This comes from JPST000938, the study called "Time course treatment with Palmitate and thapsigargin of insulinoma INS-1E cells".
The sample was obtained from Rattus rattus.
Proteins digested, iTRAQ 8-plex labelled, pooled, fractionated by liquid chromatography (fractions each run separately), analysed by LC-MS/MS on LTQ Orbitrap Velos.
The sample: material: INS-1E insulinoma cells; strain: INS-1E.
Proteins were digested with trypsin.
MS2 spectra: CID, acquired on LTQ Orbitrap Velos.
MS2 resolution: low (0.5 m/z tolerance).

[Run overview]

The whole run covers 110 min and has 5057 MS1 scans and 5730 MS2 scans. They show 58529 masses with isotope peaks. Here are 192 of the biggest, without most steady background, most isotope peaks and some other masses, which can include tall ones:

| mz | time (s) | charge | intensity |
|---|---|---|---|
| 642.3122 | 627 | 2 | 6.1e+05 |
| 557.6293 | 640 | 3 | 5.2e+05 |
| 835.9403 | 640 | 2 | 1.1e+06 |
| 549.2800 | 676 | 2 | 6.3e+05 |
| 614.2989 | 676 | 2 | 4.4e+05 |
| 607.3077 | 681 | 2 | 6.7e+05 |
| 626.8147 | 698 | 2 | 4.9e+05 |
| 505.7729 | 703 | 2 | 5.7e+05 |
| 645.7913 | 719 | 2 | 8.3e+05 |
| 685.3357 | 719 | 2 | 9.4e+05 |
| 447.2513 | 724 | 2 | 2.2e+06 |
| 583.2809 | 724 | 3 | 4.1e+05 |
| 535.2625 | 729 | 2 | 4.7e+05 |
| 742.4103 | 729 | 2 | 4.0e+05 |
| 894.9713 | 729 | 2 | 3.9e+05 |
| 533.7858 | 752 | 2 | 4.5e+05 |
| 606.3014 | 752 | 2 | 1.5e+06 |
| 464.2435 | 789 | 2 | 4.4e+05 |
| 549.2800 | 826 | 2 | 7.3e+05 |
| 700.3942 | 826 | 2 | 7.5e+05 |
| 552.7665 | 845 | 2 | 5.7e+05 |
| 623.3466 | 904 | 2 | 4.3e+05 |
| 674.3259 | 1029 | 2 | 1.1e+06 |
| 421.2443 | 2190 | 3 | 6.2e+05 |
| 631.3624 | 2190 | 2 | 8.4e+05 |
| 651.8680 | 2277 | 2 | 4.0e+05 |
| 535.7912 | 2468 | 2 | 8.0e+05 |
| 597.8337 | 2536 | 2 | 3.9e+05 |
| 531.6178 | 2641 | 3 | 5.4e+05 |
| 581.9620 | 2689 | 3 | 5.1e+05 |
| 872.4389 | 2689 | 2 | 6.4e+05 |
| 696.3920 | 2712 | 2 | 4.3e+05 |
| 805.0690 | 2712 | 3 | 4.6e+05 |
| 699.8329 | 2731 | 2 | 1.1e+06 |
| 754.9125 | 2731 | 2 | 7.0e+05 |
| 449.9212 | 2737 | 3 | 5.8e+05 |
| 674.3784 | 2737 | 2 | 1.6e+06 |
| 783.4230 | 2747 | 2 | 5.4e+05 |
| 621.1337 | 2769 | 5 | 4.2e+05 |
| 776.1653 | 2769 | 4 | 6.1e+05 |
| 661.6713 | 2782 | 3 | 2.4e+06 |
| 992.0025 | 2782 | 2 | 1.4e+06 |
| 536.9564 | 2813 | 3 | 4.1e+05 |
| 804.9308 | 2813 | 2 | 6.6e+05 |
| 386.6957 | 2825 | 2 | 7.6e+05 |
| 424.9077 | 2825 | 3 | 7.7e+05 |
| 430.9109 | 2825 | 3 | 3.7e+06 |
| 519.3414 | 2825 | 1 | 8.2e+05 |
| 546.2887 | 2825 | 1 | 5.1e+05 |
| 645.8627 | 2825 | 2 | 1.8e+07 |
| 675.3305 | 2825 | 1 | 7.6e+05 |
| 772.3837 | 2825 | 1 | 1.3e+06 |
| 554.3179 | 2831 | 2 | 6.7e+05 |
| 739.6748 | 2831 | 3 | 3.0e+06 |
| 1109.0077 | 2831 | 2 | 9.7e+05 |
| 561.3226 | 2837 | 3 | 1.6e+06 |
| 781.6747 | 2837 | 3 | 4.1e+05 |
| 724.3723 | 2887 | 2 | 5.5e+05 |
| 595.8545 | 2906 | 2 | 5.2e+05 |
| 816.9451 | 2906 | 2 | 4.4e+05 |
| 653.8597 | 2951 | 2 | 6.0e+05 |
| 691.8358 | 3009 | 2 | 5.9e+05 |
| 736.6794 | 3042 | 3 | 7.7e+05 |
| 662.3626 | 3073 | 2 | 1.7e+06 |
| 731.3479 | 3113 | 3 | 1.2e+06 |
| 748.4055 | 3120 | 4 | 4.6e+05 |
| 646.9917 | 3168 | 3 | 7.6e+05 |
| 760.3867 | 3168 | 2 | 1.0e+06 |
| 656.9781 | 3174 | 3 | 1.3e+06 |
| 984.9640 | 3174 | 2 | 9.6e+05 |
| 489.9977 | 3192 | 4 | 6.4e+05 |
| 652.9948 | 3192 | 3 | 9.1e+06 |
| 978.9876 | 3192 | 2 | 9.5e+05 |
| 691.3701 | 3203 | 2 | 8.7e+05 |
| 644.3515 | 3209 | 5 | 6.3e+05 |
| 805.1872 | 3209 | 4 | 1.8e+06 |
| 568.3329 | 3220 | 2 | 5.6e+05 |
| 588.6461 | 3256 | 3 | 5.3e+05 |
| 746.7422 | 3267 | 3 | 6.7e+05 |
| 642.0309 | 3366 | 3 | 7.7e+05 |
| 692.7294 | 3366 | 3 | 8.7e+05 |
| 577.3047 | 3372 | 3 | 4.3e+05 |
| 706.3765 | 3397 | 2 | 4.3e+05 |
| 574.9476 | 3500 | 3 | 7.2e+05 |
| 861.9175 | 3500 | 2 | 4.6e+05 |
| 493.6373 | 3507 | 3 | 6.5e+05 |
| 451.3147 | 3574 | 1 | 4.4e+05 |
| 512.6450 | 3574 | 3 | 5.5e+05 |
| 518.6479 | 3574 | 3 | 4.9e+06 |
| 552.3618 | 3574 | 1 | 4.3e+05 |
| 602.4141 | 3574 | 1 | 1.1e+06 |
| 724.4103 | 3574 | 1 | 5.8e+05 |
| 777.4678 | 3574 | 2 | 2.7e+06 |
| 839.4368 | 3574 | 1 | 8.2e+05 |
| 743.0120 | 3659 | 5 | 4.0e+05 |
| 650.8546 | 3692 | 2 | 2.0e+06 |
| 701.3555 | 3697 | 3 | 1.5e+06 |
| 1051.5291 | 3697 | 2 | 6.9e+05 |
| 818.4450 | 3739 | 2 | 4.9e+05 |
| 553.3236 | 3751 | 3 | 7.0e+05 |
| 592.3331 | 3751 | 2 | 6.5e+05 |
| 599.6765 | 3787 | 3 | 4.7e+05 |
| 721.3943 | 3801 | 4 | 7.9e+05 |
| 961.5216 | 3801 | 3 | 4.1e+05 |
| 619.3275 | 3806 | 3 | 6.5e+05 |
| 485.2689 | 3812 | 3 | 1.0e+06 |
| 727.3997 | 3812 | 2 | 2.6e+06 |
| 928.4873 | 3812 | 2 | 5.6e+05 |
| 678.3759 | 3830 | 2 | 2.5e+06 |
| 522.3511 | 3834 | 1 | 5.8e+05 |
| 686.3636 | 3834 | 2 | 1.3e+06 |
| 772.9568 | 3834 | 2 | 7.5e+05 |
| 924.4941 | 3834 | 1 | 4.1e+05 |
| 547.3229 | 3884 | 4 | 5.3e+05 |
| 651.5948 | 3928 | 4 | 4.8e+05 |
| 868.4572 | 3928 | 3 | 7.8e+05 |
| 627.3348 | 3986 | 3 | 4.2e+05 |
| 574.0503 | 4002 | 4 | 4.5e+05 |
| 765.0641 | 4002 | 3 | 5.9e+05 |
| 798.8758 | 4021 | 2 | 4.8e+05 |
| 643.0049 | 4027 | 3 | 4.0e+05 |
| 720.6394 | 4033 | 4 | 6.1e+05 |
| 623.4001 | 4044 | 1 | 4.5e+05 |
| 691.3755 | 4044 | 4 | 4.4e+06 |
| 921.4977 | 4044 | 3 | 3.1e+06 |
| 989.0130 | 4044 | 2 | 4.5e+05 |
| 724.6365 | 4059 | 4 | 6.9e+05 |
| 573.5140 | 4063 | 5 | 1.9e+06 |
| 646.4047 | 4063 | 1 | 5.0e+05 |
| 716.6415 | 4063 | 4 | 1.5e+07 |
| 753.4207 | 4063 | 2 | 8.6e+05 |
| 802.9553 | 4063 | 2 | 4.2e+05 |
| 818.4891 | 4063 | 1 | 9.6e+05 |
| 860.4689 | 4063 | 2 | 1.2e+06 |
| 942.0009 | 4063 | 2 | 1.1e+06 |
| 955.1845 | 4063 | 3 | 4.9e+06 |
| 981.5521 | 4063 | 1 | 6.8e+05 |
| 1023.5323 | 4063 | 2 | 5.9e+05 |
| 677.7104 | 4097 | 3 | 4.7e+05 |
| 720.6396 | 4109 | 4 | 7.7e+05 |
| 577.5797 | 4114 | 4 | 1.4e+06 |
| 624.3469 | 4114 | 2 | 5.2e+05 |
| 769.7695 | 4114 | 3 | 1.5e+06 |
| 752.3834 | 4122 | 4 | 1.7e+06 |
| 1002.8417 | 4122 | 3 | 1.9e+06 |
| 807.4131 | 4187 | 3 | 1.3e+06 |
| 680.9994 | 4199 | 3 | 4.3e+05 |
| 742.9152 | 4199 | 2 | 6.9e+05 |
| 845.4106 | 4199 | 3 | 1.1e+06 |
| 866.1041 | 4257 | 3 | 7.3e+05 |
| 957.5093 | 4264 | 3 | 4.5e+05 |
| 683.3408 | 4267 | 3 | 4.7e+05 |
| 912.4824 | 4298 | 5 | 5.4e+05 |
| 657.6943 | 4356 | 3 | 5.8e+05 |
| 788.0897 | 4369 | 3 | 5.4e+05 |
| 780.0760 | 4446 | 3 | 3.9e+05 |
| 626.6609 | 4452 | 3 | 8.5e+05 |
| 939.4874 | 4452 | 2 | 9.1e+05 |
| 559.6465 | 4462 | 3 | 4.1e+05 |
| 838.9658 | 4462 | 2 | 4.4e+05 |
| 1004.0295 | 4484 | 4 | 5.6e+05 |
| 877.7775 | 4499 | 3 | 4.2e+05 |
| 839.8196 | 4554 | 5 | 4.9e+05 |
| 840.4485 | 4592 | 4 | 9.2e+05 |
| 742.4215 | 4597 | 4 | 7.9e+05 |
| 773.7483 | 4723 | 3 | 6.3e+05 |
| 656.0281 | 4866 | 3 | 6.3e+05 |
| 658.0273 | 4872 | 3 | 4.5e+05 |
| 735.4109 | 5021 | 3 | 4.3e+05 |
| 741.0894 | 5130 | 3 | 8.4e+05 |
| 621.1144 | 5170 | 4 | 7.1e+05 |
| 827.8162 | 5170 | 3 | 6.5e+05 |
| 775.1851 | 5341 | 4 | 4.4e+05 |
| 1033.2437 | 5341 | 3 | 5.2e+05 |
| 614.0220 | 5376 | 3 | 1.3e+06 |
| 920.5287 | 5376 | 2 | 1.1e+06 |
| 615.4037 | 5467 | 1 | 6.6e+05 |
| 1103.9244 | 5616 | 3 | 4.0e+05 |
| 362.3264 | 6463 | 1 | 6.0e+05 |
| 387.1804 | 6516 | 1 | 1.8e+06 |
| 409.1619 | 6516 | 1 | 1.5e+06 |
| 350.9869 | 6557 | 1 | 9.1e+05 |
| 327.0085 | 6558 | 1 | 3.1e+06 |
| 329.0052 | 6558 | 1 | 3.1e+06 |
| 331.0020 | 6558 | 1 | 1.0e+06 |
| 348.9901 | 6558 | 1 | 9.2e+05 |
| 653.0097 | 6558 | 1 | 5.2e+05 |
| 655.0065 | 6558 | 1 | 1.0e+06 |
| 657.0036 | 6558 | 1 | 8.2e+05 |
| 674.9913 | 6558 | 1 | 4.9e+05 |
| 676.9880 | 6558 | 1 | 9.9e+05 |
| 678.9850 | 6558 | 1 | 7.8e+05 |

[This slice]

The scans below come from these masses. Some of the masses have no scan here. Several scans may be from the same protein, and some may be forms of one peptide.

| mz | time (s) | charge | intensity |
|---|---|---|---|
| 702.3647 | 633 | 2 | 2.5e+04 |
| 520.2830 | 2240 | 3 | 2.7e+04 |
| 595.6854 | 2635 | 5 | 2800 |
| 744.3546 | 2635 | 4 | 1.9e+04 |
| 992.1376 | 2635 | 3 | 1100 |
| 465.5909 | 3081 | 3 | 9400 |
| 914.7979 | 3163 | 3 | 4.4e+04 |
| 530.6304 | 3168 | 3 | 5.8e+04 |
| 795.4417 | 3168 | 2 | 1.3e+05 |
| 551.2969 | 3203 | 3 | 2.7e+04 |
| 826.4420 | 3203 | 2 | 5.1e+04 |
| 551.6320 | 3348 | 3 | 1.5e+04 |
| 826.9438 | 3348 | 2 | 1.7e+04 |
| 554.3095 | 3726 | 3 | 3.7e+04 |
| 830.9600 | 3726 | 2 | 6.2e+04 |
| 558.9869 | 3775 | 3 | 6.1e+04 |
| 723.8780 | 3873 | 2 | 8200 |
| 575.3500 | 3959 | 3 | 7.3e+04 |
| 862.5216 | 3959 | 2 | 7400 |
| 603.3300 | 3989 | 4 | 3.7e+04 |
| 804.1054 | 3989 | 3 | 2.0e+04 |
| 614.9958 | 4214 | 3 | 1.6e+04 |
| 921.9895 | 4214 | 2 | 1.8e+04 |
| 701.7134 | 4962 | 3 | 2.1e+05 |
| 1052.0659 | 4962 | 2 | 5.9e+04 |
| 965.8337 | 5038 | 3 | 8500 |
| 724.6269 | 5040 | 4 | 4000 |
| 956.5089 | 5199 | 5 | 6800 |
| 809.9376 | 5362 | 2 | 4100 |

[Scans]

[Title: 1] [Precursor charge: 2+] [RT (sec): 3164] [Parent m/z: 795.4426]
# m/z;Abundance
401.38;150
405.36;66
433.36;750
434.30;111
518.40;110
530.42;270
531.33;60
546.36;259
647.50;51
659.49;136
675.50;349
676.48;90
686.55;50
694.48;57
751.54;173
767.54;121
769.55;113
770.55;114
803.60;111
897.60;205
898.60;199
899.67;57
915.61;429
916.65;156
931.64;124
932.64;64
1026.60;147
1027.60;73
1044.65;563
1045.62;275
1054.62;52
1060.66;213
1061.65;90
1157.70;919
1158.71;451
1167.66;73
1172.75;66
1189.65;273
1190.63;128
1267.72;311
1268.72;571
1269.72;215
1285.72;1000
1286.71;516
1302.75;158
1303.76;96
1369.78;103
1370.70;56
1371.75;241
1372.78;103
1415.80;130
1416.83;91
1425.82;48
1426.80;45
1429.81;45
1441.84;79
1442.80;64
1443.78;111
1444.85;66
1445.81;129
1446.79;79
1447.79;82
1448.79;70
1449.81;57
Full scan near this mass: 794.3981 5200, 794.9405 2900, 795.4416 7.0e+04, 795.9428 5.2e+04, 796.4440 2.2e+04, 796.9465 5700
Proposed peptide: [iTRAQ8plex]-QLEQQEEILR (0.99)
Source protein: Endoplasmic reticulum lectin (Erlec1, A6JQD3, Rattus norvegicus)
Assignments:
b8-NH3 1285.72
y9 1157.70
b1 433.36
y8 1044.65
b8-NH3+i 1286.71
y9+i 1158.71
y7 915.61
b3 675.50
y8+i 1045.62
b7 1189.65
y4 530.42
b2 546.36
b6 1060.66
y7-H2O 897.60
b8 1302.75
y7+i 916.65
y3 401.38
y8-H2O 1026.60
y5 659.49
b9 1415.80
b7+i 1190.63
b5 931.64
y6-NH3 770.55
y6-H2O 769.55
b1+i 434.30
b4 803.60
a2 518.40
b8+i 1303.76
b9+i 1416.83
b6+i 1061.65
b3+i 676.48
a1 405.36
b7-NH3 1172.75
b5+i 932.64
y4+i 531.33
a3 647.50

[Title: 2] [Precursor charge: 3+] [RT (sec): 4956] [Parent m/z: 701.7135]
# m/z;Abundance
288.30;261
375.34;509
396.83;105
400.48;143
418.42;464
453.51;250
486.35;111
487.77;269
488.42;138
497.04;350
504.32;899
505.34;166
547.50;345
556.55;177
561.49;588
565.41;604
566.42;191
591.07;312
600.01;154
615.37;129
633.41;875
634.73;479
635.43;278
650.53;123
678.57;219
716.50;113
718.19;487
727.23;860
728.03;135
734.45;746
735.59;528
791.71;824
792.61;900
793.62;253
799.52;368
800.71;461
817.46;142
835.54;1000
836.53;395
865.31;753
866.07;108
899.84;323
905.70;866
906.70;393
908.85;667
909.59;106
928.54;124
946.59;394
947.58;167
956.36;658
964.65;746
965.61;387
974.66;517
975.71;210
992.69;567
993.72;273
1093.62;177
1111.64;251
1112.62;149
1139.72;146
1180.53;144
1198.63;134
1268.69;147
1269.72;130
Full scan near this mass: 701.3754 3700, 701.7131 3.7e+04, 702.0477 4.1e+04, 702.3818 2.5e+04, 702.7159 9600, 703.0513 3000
Proposed peptide: [iTRAQ8plex]-LFIGGLSFETTEESLR (0.99)
Source protein: Heterogeneous nuclear ribonucleoproteins A2/B1 (Hnrnpa2b1, A7VJC2, Rattus norvegicus)
Assignments:
y7 835.54
b5 792.61
y4 504.32
y5 633.41
b6 905.70
b11-H2O²⁺ 727.23
b12-H2O²⁺ 791.71
b13²⁺ 865.31
y6 734.45
y8 964.65
b14²⁺ 908.85
b15-H2O²⁺ 956.36
b2 565.41
b8-H2O²⁺ 561.49
b7 992.69
b7-H2O 974.66
y3 375.34
b1 418.42
b12²⁺ 800.71
y7+i 836.53
b6+i 906.70
y8+i 965.61
b2-H2O or y9-H2O²⁺ 547.50
b7+i 993.72
y2 288.30
b5+i 793.62
y9 1111.64
b6²⁺ 453.51
b3 678.57
b7-H2O+i 975.71
b2+i 566.42
y9²⁺ 556.55
y9-H2O 1093.62
y4+i 505.34
y10²⁺ 600.01
y9+i 1112.62
b9 1268.69
b8 1139.72
y7-H2O 817.46
y10 1198.63
b9+i 1269.72
y5-H2O 615.37
a3 650.53
y6-H2O 716.50
y4-H2O 486.35
b5²⁺ 396.83

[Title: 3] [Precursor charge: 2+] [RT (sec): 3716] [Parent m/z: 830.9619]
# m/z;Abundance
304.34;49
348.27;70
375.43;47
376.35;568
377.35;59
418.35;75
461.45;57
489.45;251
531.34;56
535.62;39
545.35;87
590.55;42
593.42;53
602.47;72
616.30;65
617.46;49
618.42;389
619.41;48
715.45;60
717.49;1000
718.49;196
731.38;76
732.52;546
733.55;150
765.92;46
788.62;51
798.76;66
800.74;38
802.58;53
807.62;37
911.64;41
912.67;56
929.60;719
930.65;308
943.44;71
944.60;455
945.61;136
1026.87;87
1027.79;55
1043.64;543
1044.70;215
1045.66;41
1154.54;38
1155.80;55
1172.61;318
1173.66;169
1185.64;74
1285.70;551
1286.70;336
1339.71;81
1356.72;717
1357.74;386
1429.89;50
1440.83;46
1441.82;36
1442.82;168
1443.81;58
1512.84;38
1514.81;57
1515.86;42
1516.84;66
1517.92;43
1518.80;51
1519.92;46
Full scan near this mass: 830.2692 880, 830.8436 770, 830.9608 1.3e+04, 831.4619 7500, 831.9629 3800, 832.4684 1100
Proposed peptide: [iTRAQ8plex]-ALENPDTASLLGR (0.99)
Source protein: Tyrosine-protein phosphatase non-receptor type 23 (Ptpn23, O88902, Rattus norvegicus)
Assignments:
y7 717.49
y9 929.60
b1 376.35
y12 1285.70
b4 732.52
y10 1043.64
b6 944.60
b3 618.42
y12+i 1286.70
y11 1172.61
y9+i 930.65
b2 489.45
y10+i 1044.70
y7+i 718.49
y11+i 1173.66
b4+i 733.55
b6+i 945.61
y5 545.35
b9-H2O 1185.64
a1 348.27
b4-NH3 715.45
b1+i 377.35
a2 461.45
b11 1429.89
b3+i 619.41
a3 590.55
y9-H2O 911.64
b7 1045.66

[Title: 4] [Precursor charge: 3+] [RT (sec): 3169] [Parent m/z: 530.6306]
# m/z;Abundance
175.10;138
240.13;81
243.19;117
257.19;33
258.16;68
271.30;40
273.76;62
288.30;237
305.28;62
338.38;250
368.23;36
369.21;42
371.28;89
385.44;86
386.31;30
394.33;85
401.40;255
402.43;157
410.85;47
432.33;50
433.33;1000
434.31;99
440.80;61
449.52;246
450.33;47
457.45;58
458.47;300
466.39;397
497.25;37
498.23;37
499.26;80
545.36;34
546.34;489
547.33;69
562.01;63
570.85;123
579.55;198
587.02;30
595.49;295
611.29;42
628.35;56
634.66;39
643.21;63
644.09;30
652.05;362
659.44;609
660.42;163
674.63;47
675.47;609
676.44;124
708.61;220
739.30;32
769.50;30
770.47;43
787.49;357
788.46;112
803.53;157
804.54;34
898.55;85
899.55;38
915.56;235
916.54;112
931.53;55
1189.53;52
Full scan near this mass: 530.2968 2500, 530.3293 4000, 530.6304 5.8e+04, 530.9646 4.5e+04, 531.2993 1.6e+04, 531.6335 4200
Same neutral mass as scan 1, in a different charge state and at about the same time. Shared peaks include that scan's b2, b3, b4, b5, b7, y3, y5 and y7.
Proposed peptide: [iTRAQ8plex]-QLEQQEEILR (0.99)
Source protein: Endoplasmic reticulum lectin (Erlec1, A6JQD3, Rattus norvegicus)
Assignments:
b1 433.33
y5 659.44
b3 675.47
b2 546.34
b5²⁺ 466.39
b8²⁺ 652.05
y6 787.49
y7²⁺ 458.47
b7²⁺ 595.49
y3 401.40
b3²⁺ 338.38
y7-H2O²⁺ 449.52
y2 288.30
y7 915.56
b9²⁺ 708.61
y9²⁺ 579.55
y5+i 660.42
b4 803.53
y1 175.10
b3+i 676.44
y6+i 788.46
y7+i 916.54
b1+i 434.31
y6-H2O²⁺ 385.44
y7-NH3 898.55
y6²⁺ 394.33
b2+i 547.33
b5-H2O²⁺ 457.45
b5 931.53
b7 1189.53
y6-NH3 770.47
y2-NH3 271.30
y7-NH3+i 899.55
b4+i 804.54
y6-H2O 769.50

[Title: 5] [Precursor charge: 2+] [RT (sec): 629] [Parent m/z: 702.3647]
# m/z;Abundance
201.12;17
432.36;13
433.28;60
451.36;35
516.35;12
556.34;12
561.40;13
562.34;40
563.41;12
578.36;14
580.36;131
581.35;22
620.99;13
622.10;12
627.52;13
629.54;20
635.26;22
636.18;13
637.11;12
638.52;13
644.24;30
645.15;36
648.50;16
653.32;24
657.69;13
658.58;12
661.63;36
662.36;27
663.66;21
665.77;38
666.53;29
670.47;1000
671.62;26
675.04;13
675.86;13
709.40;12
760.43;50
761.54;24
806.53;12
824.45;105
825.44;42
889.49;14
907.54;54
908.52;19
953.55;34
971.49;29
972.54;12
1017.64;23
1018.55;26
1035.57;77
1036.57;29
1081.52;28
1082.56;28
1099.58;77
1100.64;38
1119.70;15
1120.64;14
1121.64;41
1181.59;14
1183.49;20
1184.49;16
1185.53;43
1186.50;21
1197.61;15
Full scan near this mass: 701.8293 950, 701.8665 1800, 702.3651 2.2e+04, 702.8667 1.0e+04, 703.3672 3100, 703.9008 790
Proposed peptide: [iTRAQ8plex]-M[Oxidation]EEGGEK[iTRAQ8plex] (0.45) / none of these (0.55)
Source protein: Triosephosphate isomerase (rCG_29914, A6ILL5, Rattus norvegicus), if the peptide is right
Assignments:
y2 580.36
b5 824.45
y1-H2O 433.28
b5+i 825.44
y2-H2O 562.34
y1 451.36
b6 953.55

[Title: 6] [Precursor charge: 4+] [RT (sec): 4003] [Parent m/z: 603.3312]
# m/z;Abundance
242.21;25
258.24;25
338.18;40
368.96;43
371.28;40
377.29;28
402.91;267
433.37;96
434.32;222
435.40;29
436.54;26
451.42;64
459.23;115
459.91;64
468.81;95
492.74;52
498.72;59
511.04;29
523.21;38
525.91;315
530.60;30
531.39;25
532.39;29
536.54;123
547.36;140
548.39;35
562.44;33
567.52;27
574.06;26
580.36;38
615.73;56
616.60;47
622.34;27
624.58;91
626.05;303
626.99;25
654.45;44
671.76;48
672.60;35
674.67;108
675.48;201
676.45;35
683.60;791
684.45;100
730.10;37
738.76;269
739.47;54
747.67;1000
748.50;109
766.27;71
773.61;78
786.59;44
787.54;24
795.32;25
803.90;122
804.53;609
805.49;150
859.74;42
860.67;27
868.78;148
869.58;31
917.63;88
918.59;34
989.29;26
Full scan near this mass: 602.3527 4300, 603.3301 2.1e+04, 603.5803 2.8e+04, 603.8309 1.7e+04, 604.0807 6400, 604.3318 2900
Proposed peptide: [iTRAQ8plex]-ELQELQDSLNAEREK[iTRAQ8plex] (0.99)
Source protein: Nucleoprotein TPR (Tpr, F1MA98, Rattus norvegicus)
Assignments:
y10²⁺ 747.67
y9²⁺ 683.60
b4 804.53
y6²⁺ 525.91
y8²⁺ 626.05
b4²⁺ 402.91
b1 434.32
b3 675.48
b4+i 805.49
y12²⁺ 868.78
b2 547.36
y11³⁺ 536.54
y11²⁺ 803.90
y9-H2O²⁺ 674.67
y1-H2O or y4²⁺ 433.37
y5²⁺ 468.81
b8²⁺ 624.58
b5 917.63
b11²⁺ 773.61
y1 451.42
b4-H2O 786.59
y2 580.36
b3+i 676.45
b2+i 548.39
y2-H2O 562.44
b1+i 435.40
y14²⁺ 989.29

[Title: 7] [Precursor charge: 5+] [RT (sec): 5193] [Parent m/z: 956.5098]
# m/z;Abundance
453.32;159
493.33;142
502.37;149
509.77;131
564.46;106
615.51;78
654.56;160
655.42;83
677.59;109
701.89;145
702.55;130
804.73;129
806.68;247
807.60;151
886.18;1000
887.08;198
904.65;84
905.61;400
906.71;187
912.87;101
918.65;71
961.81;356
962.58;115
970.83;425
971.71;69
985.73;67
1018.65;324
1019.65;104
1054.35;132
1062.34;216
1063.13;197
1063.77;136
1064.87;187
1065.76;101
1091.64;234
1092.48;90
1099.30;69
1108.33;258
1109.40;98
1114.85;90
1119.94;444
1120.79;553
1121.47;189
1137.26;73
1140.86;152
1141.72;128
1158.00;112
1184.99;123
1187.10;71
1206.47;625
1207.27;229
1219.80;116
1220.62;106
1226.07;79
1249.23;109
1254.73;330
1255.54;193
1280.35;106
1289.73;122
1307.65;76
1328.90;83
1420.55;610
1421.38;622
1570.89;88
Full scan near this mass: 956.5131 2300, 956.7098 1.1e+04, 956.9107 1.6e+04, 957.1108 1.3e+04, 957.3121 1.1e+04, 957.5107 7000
Proposed peptide: [iTRAQ8plex]-C[Carbamidomethyl]VLEVISDSLSK[iTRAQ8plex]PSPM[Oxidation]PVSPEC[Carbamidomethyl]LETLQGDERVLSILR (0.90)
Source protein: Chromogranin-A (Chga, P10354, Rattus norvegicus)
Assignments:
y23³⁺ 886.18
y21²⁺ 1206.47
y25²⁺ 1420.55
b12²⁺ 970.83
b5 905.61
y31³⁺ 1254.73
b6 1018.65
y19²⁺ 1108.33
b4 806.68
y26³⁺ 1091.64
y18²⁺ 1064.87
b5+i 906.71
b4+i 807.60
y8²⁺ 493.33
y21³⁺ 804.73
b16²⁺ 1184.99
b9-H2O 1289.73
b3 677.59
b2 564.46
b6+i 1019.65
b9 1307.65
y29³⁺ 1187.10
y19-H2O²⁺ 1099.30
y8 985.73

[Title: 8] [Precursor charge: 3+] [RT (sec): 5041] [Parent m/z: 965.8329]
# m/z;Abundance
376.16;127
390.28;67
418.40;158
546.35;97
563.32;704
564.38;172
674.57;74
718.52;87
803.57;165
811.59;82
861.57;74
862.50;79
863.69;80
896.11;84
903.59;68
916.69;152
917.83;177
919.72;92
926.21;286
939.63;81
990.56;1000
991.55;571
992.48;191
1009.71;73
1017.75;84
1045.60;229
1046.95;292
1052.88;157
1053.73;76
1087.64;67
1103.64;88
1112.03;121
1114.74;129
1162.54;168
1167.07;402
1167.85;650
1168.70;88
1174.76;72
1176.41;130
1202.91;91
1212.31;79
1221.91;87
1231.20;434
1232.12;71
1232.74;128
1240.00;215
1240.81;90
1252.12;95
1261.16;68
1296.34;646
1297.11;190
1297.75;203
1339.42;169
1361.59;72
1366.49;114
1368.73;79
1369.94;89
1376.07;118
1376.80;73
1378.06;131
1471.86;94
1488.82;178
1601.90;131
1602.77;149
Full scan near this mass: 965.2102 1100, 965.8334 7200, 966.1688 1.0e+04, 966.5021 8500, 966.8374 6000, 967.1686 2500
Proposed peptide: [iTRAQ8plex]-LQQELESFRGQLGDAGALDAVW[Dioxidation]R (0.90)
Source protein: Tyrosine-protein phosphatase non-receptor type 23 (Ptpn23, O88902, Rattus norvegicus)
Assignments:
y9 990.56
y4 563.32
y9+i 991.55
b19²⁺ 1167.07
y19²⁺ 1046.95
y17²⁺ 926.21
b6 1045.60
y22²⁺ 1240.00
y4+i 564.38
y11 1162.54
b4 803.57
b1 418.40
b5 916.69
b7-H2O 1114.74
y2-NH3 376.16
y20²⁺ 1112.03
b2 or y4-NH3 546.35
b21²⁺ 1252.12
y8 919.72
b20²⁺ 1202.91
b9²⁺ 718.52
b13²⁺ 896.11
b16²⁺ 1017.75
y7 862.50
b3 674.57
b22²⁺ 1361.59
a1 390.28
y10-H2O 1087.64

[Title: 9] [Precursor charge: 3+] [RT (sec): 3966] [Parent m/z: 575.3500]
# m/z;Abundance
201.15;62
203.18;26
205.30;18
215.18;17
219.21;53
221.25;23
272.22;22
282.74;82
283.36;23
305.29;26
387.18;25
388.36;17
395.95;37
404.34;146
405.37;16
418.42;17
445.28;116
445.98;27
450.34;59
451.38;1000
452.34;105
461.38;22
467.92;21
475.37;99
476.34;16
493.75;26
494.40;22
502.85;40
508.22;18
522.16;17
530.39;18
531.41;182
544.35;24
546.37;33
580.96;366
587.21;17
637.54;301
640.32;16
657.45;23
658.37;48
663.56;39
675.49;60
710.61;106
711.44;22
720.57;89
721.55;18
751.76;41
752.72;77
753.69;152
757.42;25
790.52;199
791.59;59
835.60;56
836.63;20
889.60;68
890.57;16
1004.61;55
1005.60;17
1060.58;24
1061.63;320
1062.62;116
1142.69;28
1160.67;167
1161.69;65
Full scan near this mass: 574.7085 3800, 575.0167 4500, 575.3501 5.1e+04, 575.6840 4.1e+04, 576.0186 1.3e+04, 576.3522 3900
Proposed peptide: [iTRAQ8plex]-VASLDVDGVIK[iTRAQ8plex] (0.99)
Source protein: WD repeat-containing protein 91 (Wdr91, B2RYI0, Rattus norvegicus)
Assignments:
y1 451.38
b9²⁺ 580.96
b8 1061.63
b10²⁺ 637.54
b5 790.52
b8²⁺ 531.41
b9 1160.67
b1 404.34
b6²⁺ 445.28
b8+i 1062.62
y1+i 452.34
b2 475.37
y4 720.57
y2²⁺ 282.74
b6 889.60
b9+i 1161.69
b4 675.49
b5+i 791.59
y5 835.60
b7 1004.61
b7²⁺ 502.85
y3 663.56
b5²⁺ 395.95
y2-H2O 546.37
b9-H2O 1142.69
b3-H2O 544.35
b4-H2O 657.45
y6²⁺ 467.92
y5+i 836.63
y4+i 721.55
b7+i 1005.60
b1+i 405.37
b2+i 476.34
b6+i 890.57

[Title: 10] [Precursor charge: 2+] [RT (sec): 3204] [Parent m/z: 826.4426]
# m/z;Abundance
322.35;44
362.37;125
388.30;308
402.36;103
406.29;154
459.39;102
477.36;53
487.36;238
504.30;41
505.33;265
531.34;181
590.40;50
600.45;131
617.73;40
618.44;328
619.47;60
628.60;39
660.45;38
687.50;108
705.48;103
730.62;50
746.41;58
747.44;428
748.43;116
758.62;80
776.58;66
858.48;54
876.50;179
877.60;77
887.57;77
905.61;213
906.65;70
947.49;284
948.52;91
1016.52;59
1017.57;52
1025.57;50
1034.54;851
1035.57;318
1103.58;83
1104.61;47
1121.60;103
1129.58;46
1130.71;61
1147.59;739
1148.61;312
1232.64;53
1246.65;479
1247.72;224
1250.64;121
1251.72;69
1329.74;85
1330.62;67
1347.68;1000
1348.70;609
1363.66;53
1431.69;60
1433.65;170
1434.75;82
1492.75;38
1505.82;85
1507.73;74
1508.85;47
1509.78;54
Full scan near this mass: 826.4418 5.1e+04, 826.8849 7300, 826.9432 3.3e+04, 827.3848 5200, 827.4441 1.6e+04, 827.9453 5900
Proposed peptide: [iTRAQ8plex]-TVLSAESEELNR (0.99)
Source protein: Mediator of RNA polymerase II transcription subunit 23 (Med23, Q5EB59, Rattus norvegicus)
Assignments:
y9 1034.54
y10 1147.59
y11 1246.65
y6 747.44
b3 618.44
y9+i 1035.57
y10+i 1148.61
y8 947.49
b2 505.33
b2-H2O 487.36
y11+i 1247.72
b6 905.61
y4 531.34
y7 876.50
b1 406.29
b3-H2O 600.45
b9 1250.64
y6+i 748.43
b4-H2O 687.50
b4 705.48
b8 1121.60
y3 402.36
y8+i 948.52
b8-H2O 1103.58
b5-H2O 758.62
b6-H2O 887.57
b6+i 906.65
b9+i 1251.72
b5 776.58
y10-NH3 1130.71
b3+i 619.47
y9-H2O 1016.52
y7-H2O 858.48
a2 477.36
b9-H2O 1232.64
b10 1363.66
a3 590.40
y10-H2O 1129.58
y5 660.45

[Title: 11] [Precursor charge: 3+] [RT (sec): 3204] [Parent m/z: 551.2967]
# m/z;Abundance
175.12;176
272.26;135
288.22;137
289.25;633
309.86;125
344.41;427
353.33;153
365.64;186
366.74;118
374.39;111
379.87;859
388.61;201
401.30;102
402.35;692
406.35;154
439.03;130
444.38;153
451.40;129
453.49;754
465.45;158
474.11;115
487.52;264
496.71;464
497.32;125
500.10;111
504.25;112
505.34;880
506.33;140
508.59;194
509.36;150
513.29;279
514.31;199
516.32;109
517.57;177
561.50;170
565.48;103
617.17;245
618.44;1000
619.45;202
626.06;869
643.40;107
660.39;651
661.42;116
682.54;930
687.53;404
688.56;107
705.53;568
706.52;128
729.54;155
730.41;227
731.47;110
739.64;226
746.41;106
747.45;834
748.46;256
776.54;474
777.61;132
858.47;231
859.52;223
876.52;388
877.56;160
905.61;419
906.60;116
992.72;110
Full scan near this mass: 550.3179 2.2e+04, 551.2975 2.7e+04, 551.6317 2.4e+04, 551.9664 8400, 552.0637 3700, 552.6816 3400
Same neutral mass as scan 10, at another charge and at about the same time. The peaks in common include scan 10's b3, b4, b5, b6, y3, y5, y6 and y7.
Proposed peptide: [iTRAQ8plex]-TVLSAESEELNR (0.99)
Source protein: Mediator of RNA polymerase II transcription subunit 23 (Med23, Q5EB59, Rattus norvegicus)
Assignments:
b3 618.44
b10²⁺ 682.54
b2 505.34
b9²⁺ 626.06
y6 747.45
b6²⁺ 453.49
y3 402.35
y5 660.39
y2 289.25
b4 705.53
b5 776.54
b7²⁺ 496.71
b6 905.61
b4-H2O 687.53
y7 876.52
y6+i 748.46
b11-H2O²⁺ or y6-NH3 730.41
b11²⁺ 739.64
b3+i 619.45
y1 175.12
b8²⁺ 561.50
y7+i 877.56
b1 406.35
b6-H2O²⁺ 444.38
b2+i 506.33
y2-NH3 272.26
b5+i 777.61
y7²⁺ 439.03
b4+i 706.52
b6+i 906.60
y5+i 661.42
y6²⁺ 374.39
b7 992.72
y5-NH3 643.40
b4-H2O+i 688.56

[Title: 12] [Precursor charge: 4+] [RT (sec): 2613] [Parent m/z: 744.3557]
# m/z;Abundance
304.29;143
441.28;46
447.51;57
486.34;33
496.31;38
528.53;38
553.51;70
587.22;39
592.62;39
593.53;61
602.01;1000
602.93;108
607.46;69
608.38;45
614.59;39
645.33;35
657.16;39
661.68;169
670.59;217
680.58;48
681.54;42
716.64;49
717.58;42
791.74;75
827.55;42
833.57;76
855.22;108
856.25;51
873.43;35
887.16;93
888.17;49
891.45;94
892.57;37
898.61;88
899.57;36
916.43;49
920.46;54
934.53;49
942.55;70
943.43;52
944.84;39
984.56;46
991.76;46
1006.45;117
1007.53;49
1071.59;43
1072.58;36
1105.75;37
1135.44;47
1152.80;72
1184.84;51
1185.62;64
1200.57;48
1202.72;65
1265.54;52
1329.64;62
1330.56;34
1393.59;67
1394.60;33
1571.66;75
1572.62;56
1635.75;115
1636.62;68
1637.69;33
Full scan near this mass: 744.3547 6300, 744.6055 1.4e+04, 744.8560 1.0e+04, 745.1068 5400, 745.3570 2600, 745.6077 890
Proposed peptide: [Acetyl]-SSLREEM[Oxidation]DEEELEHPNASPEK[iTRAQ8plex]R (0.99)
Source protein: Putative pre-mRNA-splicing factor ATP-dependent RNA helicase DHX32 (Dhx32, A6HX39, Rattus norvegicus)
Assignments:
y8²⁺ 602.01
y9²⁺ 670.59
y2²⁺ 304.29
b8 1006.45
b13 1635.75
b7 891.45
b14²⁺ 887.16
y4 833.57
y7²⁺ 553.51
y2 607.46
b13+i 1636.62
b11 1393.59
y8 1202.72
b8+i 1007.53
b9 1135.44
y6 991.76
b18²⁺ 1071.59
y6²⁺ 496.31
b7+i 892.57
y7 1105.75
b7-H2O 873.43
b4 486.34
b11+i 1394.60

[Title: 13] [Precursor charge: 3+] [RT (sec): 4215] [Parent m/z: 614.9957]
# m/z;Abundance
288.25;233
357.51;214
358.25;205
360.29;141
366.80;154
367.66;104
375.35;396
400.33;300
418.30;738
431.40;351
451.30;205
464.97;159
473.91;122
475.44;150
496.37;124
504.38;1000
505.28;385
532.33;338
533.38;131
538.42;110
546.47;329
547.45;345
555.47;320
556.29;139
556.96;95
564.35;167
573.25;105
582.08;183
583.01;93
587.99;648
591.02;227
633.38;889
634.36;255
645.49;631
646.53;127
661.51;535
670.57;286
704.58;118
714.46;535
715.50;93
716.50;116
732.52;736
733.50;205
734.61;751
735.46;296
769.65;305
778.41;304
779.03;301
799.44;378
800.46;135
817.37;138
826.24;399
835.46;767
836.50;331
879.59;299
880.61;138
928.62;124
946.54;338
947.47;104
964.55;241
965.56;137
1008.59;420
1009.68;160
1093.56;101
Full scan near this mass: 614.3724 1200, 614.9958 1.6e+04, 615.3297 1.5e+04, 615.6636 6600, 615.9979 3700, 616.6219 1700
Relative to scan 2, the neutral mass is about 260.15 Da lighter. Recurring here: that scan's y2, y3, y4, y5, y7 and y8. Moved by the same mass: that scan's b5 to 532.33 (b3 here), b6 to 645.49 (b4 here), b7 to 732.52 (b5 here), b8 to 879.59 (b6 here), b9 to 1008.59 (b7 here).
Proposed peptide: [iTRAQ8plex]-IGGLSFETTEESLR (0.99)
Source protein: Heterogeneous nuclear ribonucleoproteins A2/B1 (Hnrnpa2b1, A7VJC2, Rattus norvegicus)
Assignments:
y4 504.38
y5 633.38
y7 835.46
y6 or b11²⁺ 734.61
y7²⁺ or b1 418.30
b5 732.52
b4 645.49
b10-H2O²⁺ 661.51
b5-H2O 714.46
b7 1008.59
y3 375.35
y4+i 505.28
b3 532.33
y7+i 836.50
b8-H2O²⁺ 546.47
b8²⁺ 555.47
b12-H2O²⁺ 769.65
b12²⁺ 778.41
b6 879.59
b10²⁺ 670.57
y5+i 634.36
y8 964.55
y2 288.25
y10-H2O²⁺ 591.02
b5+i 733.50
y3-NH3 358.25
b7+i 1009.68
b2 475.44
b6+i 880.61
y8+i 965.56
b3+i 533.38
b4+i 646.53
y8-H2O²⁺ 473.91
y13-H2O²⁺ or a5 704.58
y9-H2O 1093.56
b5-H2O+i 715.50

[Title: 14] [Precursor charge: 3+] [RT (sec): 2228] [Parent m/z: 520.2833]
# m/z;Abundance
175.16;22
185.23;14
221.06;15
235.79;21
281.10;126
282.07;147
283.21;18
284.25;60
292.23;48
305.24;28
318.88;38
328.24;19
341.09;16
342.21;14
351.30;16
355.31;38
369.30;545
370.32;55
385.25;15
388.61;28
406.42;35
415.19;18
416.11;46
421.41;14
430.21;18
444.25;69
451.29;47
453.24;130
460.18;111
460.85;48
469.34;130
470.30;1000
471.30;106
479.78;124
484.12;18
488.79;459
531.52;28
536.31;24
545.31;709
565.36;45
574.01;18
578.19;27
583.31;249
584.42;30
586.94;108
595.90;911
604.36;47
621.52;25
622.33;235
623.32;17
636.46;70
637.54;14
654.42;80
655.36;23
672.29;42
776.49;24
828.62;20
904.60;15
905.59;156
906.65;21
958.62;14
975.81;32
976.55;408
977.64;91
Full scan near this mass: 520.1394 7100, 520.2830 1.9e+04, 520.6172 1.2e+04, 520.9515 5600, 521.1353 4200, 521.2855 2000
Proposed peptide: unassigned

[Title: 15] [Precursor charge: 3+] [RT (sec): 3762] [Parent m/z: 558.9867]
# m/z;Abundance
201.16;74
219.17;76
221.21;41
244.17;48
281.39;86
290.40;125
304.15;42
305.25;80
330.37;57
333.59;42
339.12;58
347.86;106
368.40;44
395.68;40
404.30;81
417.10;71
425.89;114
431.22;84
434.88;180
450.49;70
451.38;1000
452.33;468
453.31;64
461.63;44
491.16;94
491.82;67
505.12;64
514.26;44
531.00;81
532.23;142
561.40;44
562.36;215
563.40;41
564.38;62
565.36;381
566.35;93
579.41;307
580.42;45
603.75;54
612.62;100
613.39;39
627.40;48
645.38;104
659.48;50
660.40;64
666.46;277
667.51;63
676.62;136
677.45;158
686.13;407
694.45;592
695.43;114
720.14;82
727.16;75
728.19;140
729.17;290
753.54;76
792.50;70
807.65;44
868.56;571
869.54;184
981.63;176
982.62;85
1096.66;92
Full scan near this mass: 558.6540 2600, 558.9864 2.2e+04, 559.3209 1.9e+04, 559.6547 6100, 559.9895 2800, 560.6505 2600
Proposed peptide: [iTRAQ8plex]-FLTSDLDQK[iTRAQ8plex] (0.99)
Source protein: UTP20 small subunit processome component (Utp20, F1LXT3, Rattus norvegicus)
Assignments:
y1 451.38
y3 694.45
b5 868.56
b2 565.36
y2 579.41
b3 666.46
y2-NH3 562.36
b5+i 869.54
b5²⁺ 434.88
b6 981.63
y3-NH3 677.45
y2²⁺ 290.40
y3+i 695.43
b5-H2O²⁺ 425.89
y3²⁺ 347.86
y8²⁺ 612.62
b6²⁺ 491.16
b2+i 566.35
b7 1096.66
b6+i 982.62
y4²⁺ 404.30
b4 753.54
b3+i 667.51
y2+i 580.42
y4 807.65
b4-H2O²⁺ 368.40
y2-H2O 561.40
y2-NH3+i 563.40

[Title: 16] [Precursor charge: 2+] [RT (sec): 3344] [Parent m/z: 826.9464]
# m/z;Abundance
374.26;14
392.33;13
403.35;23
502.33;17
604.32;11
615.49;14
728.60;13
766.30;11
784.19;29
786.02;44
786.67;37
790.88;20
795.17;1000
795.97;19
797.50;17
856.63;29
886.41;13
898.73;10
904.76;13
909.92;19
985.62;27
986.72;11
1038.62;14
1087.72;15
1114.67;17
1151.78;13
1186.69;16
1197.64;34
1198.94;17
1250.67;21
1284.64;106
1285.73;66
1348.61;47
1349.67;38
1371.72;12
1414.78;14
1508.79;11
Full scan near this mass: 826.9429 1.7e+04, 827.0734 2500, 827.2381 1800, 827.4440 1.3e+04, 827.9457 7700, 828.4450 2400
Proposed peptide: [iTRAQ8plex]-SM[Oxidation]EEQLLVVER (0.90)
Source protein: Similar to 2610033H07Rik protein (Predicted), isoform CRA_b (Nop14, A6IK19, Rattus norvegicus)
Assignments:
y7 856.63
y8 985.62
y3 403.35
b8 1250.67
y4 502.33
b6 1038.62
b1 392.33
y8+i 986.72

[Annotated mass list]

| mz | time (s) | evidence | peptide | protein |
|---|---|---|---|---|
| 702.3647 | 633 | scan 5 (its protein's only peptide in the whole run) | [iTRAQ8plex]-M[Oxidation]EEGGEK[iTRAQ8plex] (only a guess) | Triosephosphate isomerase (A6ILL5), if the peptide is right (rests on one peptide) |
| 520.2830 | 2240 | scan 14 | not assigned | - |
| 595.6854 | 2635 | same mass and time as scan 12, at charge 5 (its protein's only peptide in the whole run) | [Acetyl]-SSLREEM[Oxidation]DEEELEHPNASPEK[iTRAQ8plex]R | Dhx32 (rests on one peptide) |
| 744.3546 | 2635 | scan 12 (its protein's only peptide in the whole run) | [Acetyl]-SSLREEM[Oxidation]DEEELEHPNASPEK[iTRAQ8plex]R | Dhx32 (rests on one peptide) |
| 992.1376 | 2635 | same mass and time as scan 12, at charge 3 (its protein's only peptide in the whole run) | [Acetyl]-SSLREEM[Oxidation]DEEELEHPNASPEK[iTRAQ8plex]R | Dhx32 (rests on one peptide) |
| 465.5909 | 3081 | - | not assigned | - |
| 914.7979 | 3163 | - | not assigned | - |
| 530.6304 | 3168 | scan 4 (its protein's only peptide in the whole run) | [iTRAQ8plex]-QLEQQEEILR | Erlec1 (rests on one peptide) |
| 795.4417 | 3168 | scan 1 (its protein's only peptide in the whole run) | [iTRAQ8plex]-QLEQQEEILR | Erlec1 (rests on one peptide) |
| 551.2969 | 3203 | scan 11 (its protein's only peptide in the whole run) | [iTRAQ8plex]-TVLSAESEELNR | Med23 (rests on one peptide) |
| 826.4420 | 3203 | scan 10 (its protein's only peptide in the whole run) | [iTRAQ8plex]-TVLSAESEELNR | Med23 (rests on one peptide) |
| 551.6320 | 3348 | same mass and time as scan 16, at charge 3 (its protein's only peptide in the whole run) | [iTRAQ8plex]-SM[Oxidation]EEQLLVVER | Nop14 (rests on one peptide) |
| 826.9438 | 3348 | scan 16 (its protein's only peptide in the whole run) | [iTRAQ8plex]-SM[Oxidation]EEQLLVVER | Nop14 (rests on one peptide) |
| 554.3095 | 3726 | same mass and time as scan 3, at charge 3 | [iTRAQ8plex]-ALENPDTASLLGR | Ptpn23 |
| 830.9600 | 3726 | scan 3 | [iTRAQ8plex]-ALENPDTASLLGR | Ptpn23 |
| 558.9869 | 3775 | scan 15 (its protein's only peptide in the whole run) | [iTRAQ8plex]-FLTSDLDQK[iTRAQ8plex] | Utp20 (rests on one peptide) |
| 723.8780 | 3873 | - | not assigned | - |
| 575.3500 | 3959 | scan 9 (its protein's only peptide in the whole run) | [iTRAQ8plex]-VASLDVDGVIK[iTRAQ8plex] | Wdr91 (rests on one peptide) |
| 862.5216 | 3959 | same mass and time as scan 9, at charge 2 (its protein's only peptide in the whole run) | [iTRAQ8plex]-VASLDVDGVIK[iTRAQ8plex] | Wdr91 (rests on one peptide) |
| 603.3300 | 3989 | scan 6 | [iTRAQ8plex]-ELQELQDSLNAEREK[iTRAQ8plex] | Tpr |
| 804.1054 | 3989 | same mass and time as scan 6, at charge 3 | [iTRAQ8plex]-ELQELQDSLNAEREK[iTRAQ8plex] | Tpr |
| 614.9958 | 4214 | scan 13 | [iTRAQ8plex]-IGGLSFETTEESLR | Hnrnpa2b1 |
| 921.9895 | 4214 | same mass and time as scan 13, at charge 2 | [iTRAQ8plex]-IGGLSFETTEESLR | Hnrnpa2b1 |
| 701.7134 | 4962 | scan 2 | [iTRAQ8plex]-LFIGGLSFETTEESLR | Hnrnpa2b1 |
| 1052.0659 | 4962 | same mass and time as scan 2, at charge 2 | [iTRAQ8plex]-LFIGGLSFETTEESLR | Hnrnpa2b1 |
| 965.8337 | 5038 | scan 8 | [iTRAQ8plex]-LQQELESFRGQLGDAGALDAVW[Dioxidation]R | Ptpn23 |
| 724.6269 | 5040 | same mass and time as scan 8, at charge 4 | [iTRAQ8plex]-LQQELESFRGQLGDAGALDAVW[Dioxidation]R | Ptpn23 |
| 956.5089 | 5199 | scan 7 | [iTRAQ8plex]-C[Carbamidomethyl]VLEVISDSLSK[iTRAQ8plex]PSPM[Oxidation]PVSPEC[Carbamidomethyl]LETLQGDERVLSILR | Chga |
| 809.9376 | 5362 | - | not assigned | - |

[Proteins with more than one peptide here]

- Scans 2 and 13: 2 peptides of Heterogeneous nuclear ribonucleoproteins A2/B1 (Hnrnpa2b1, A7VJC2, Rattus norvegicus). These scans cover residues 23-38 of its 353 residues.
- Scans 3 and 8: 2 peptides of Tyrosine-protein phosphatase non-receptor type 23 (Ptpn23, O88902, Rattus norvegicus). These scans cover residues 45-57 and 1037-1059 of its 1499 residues.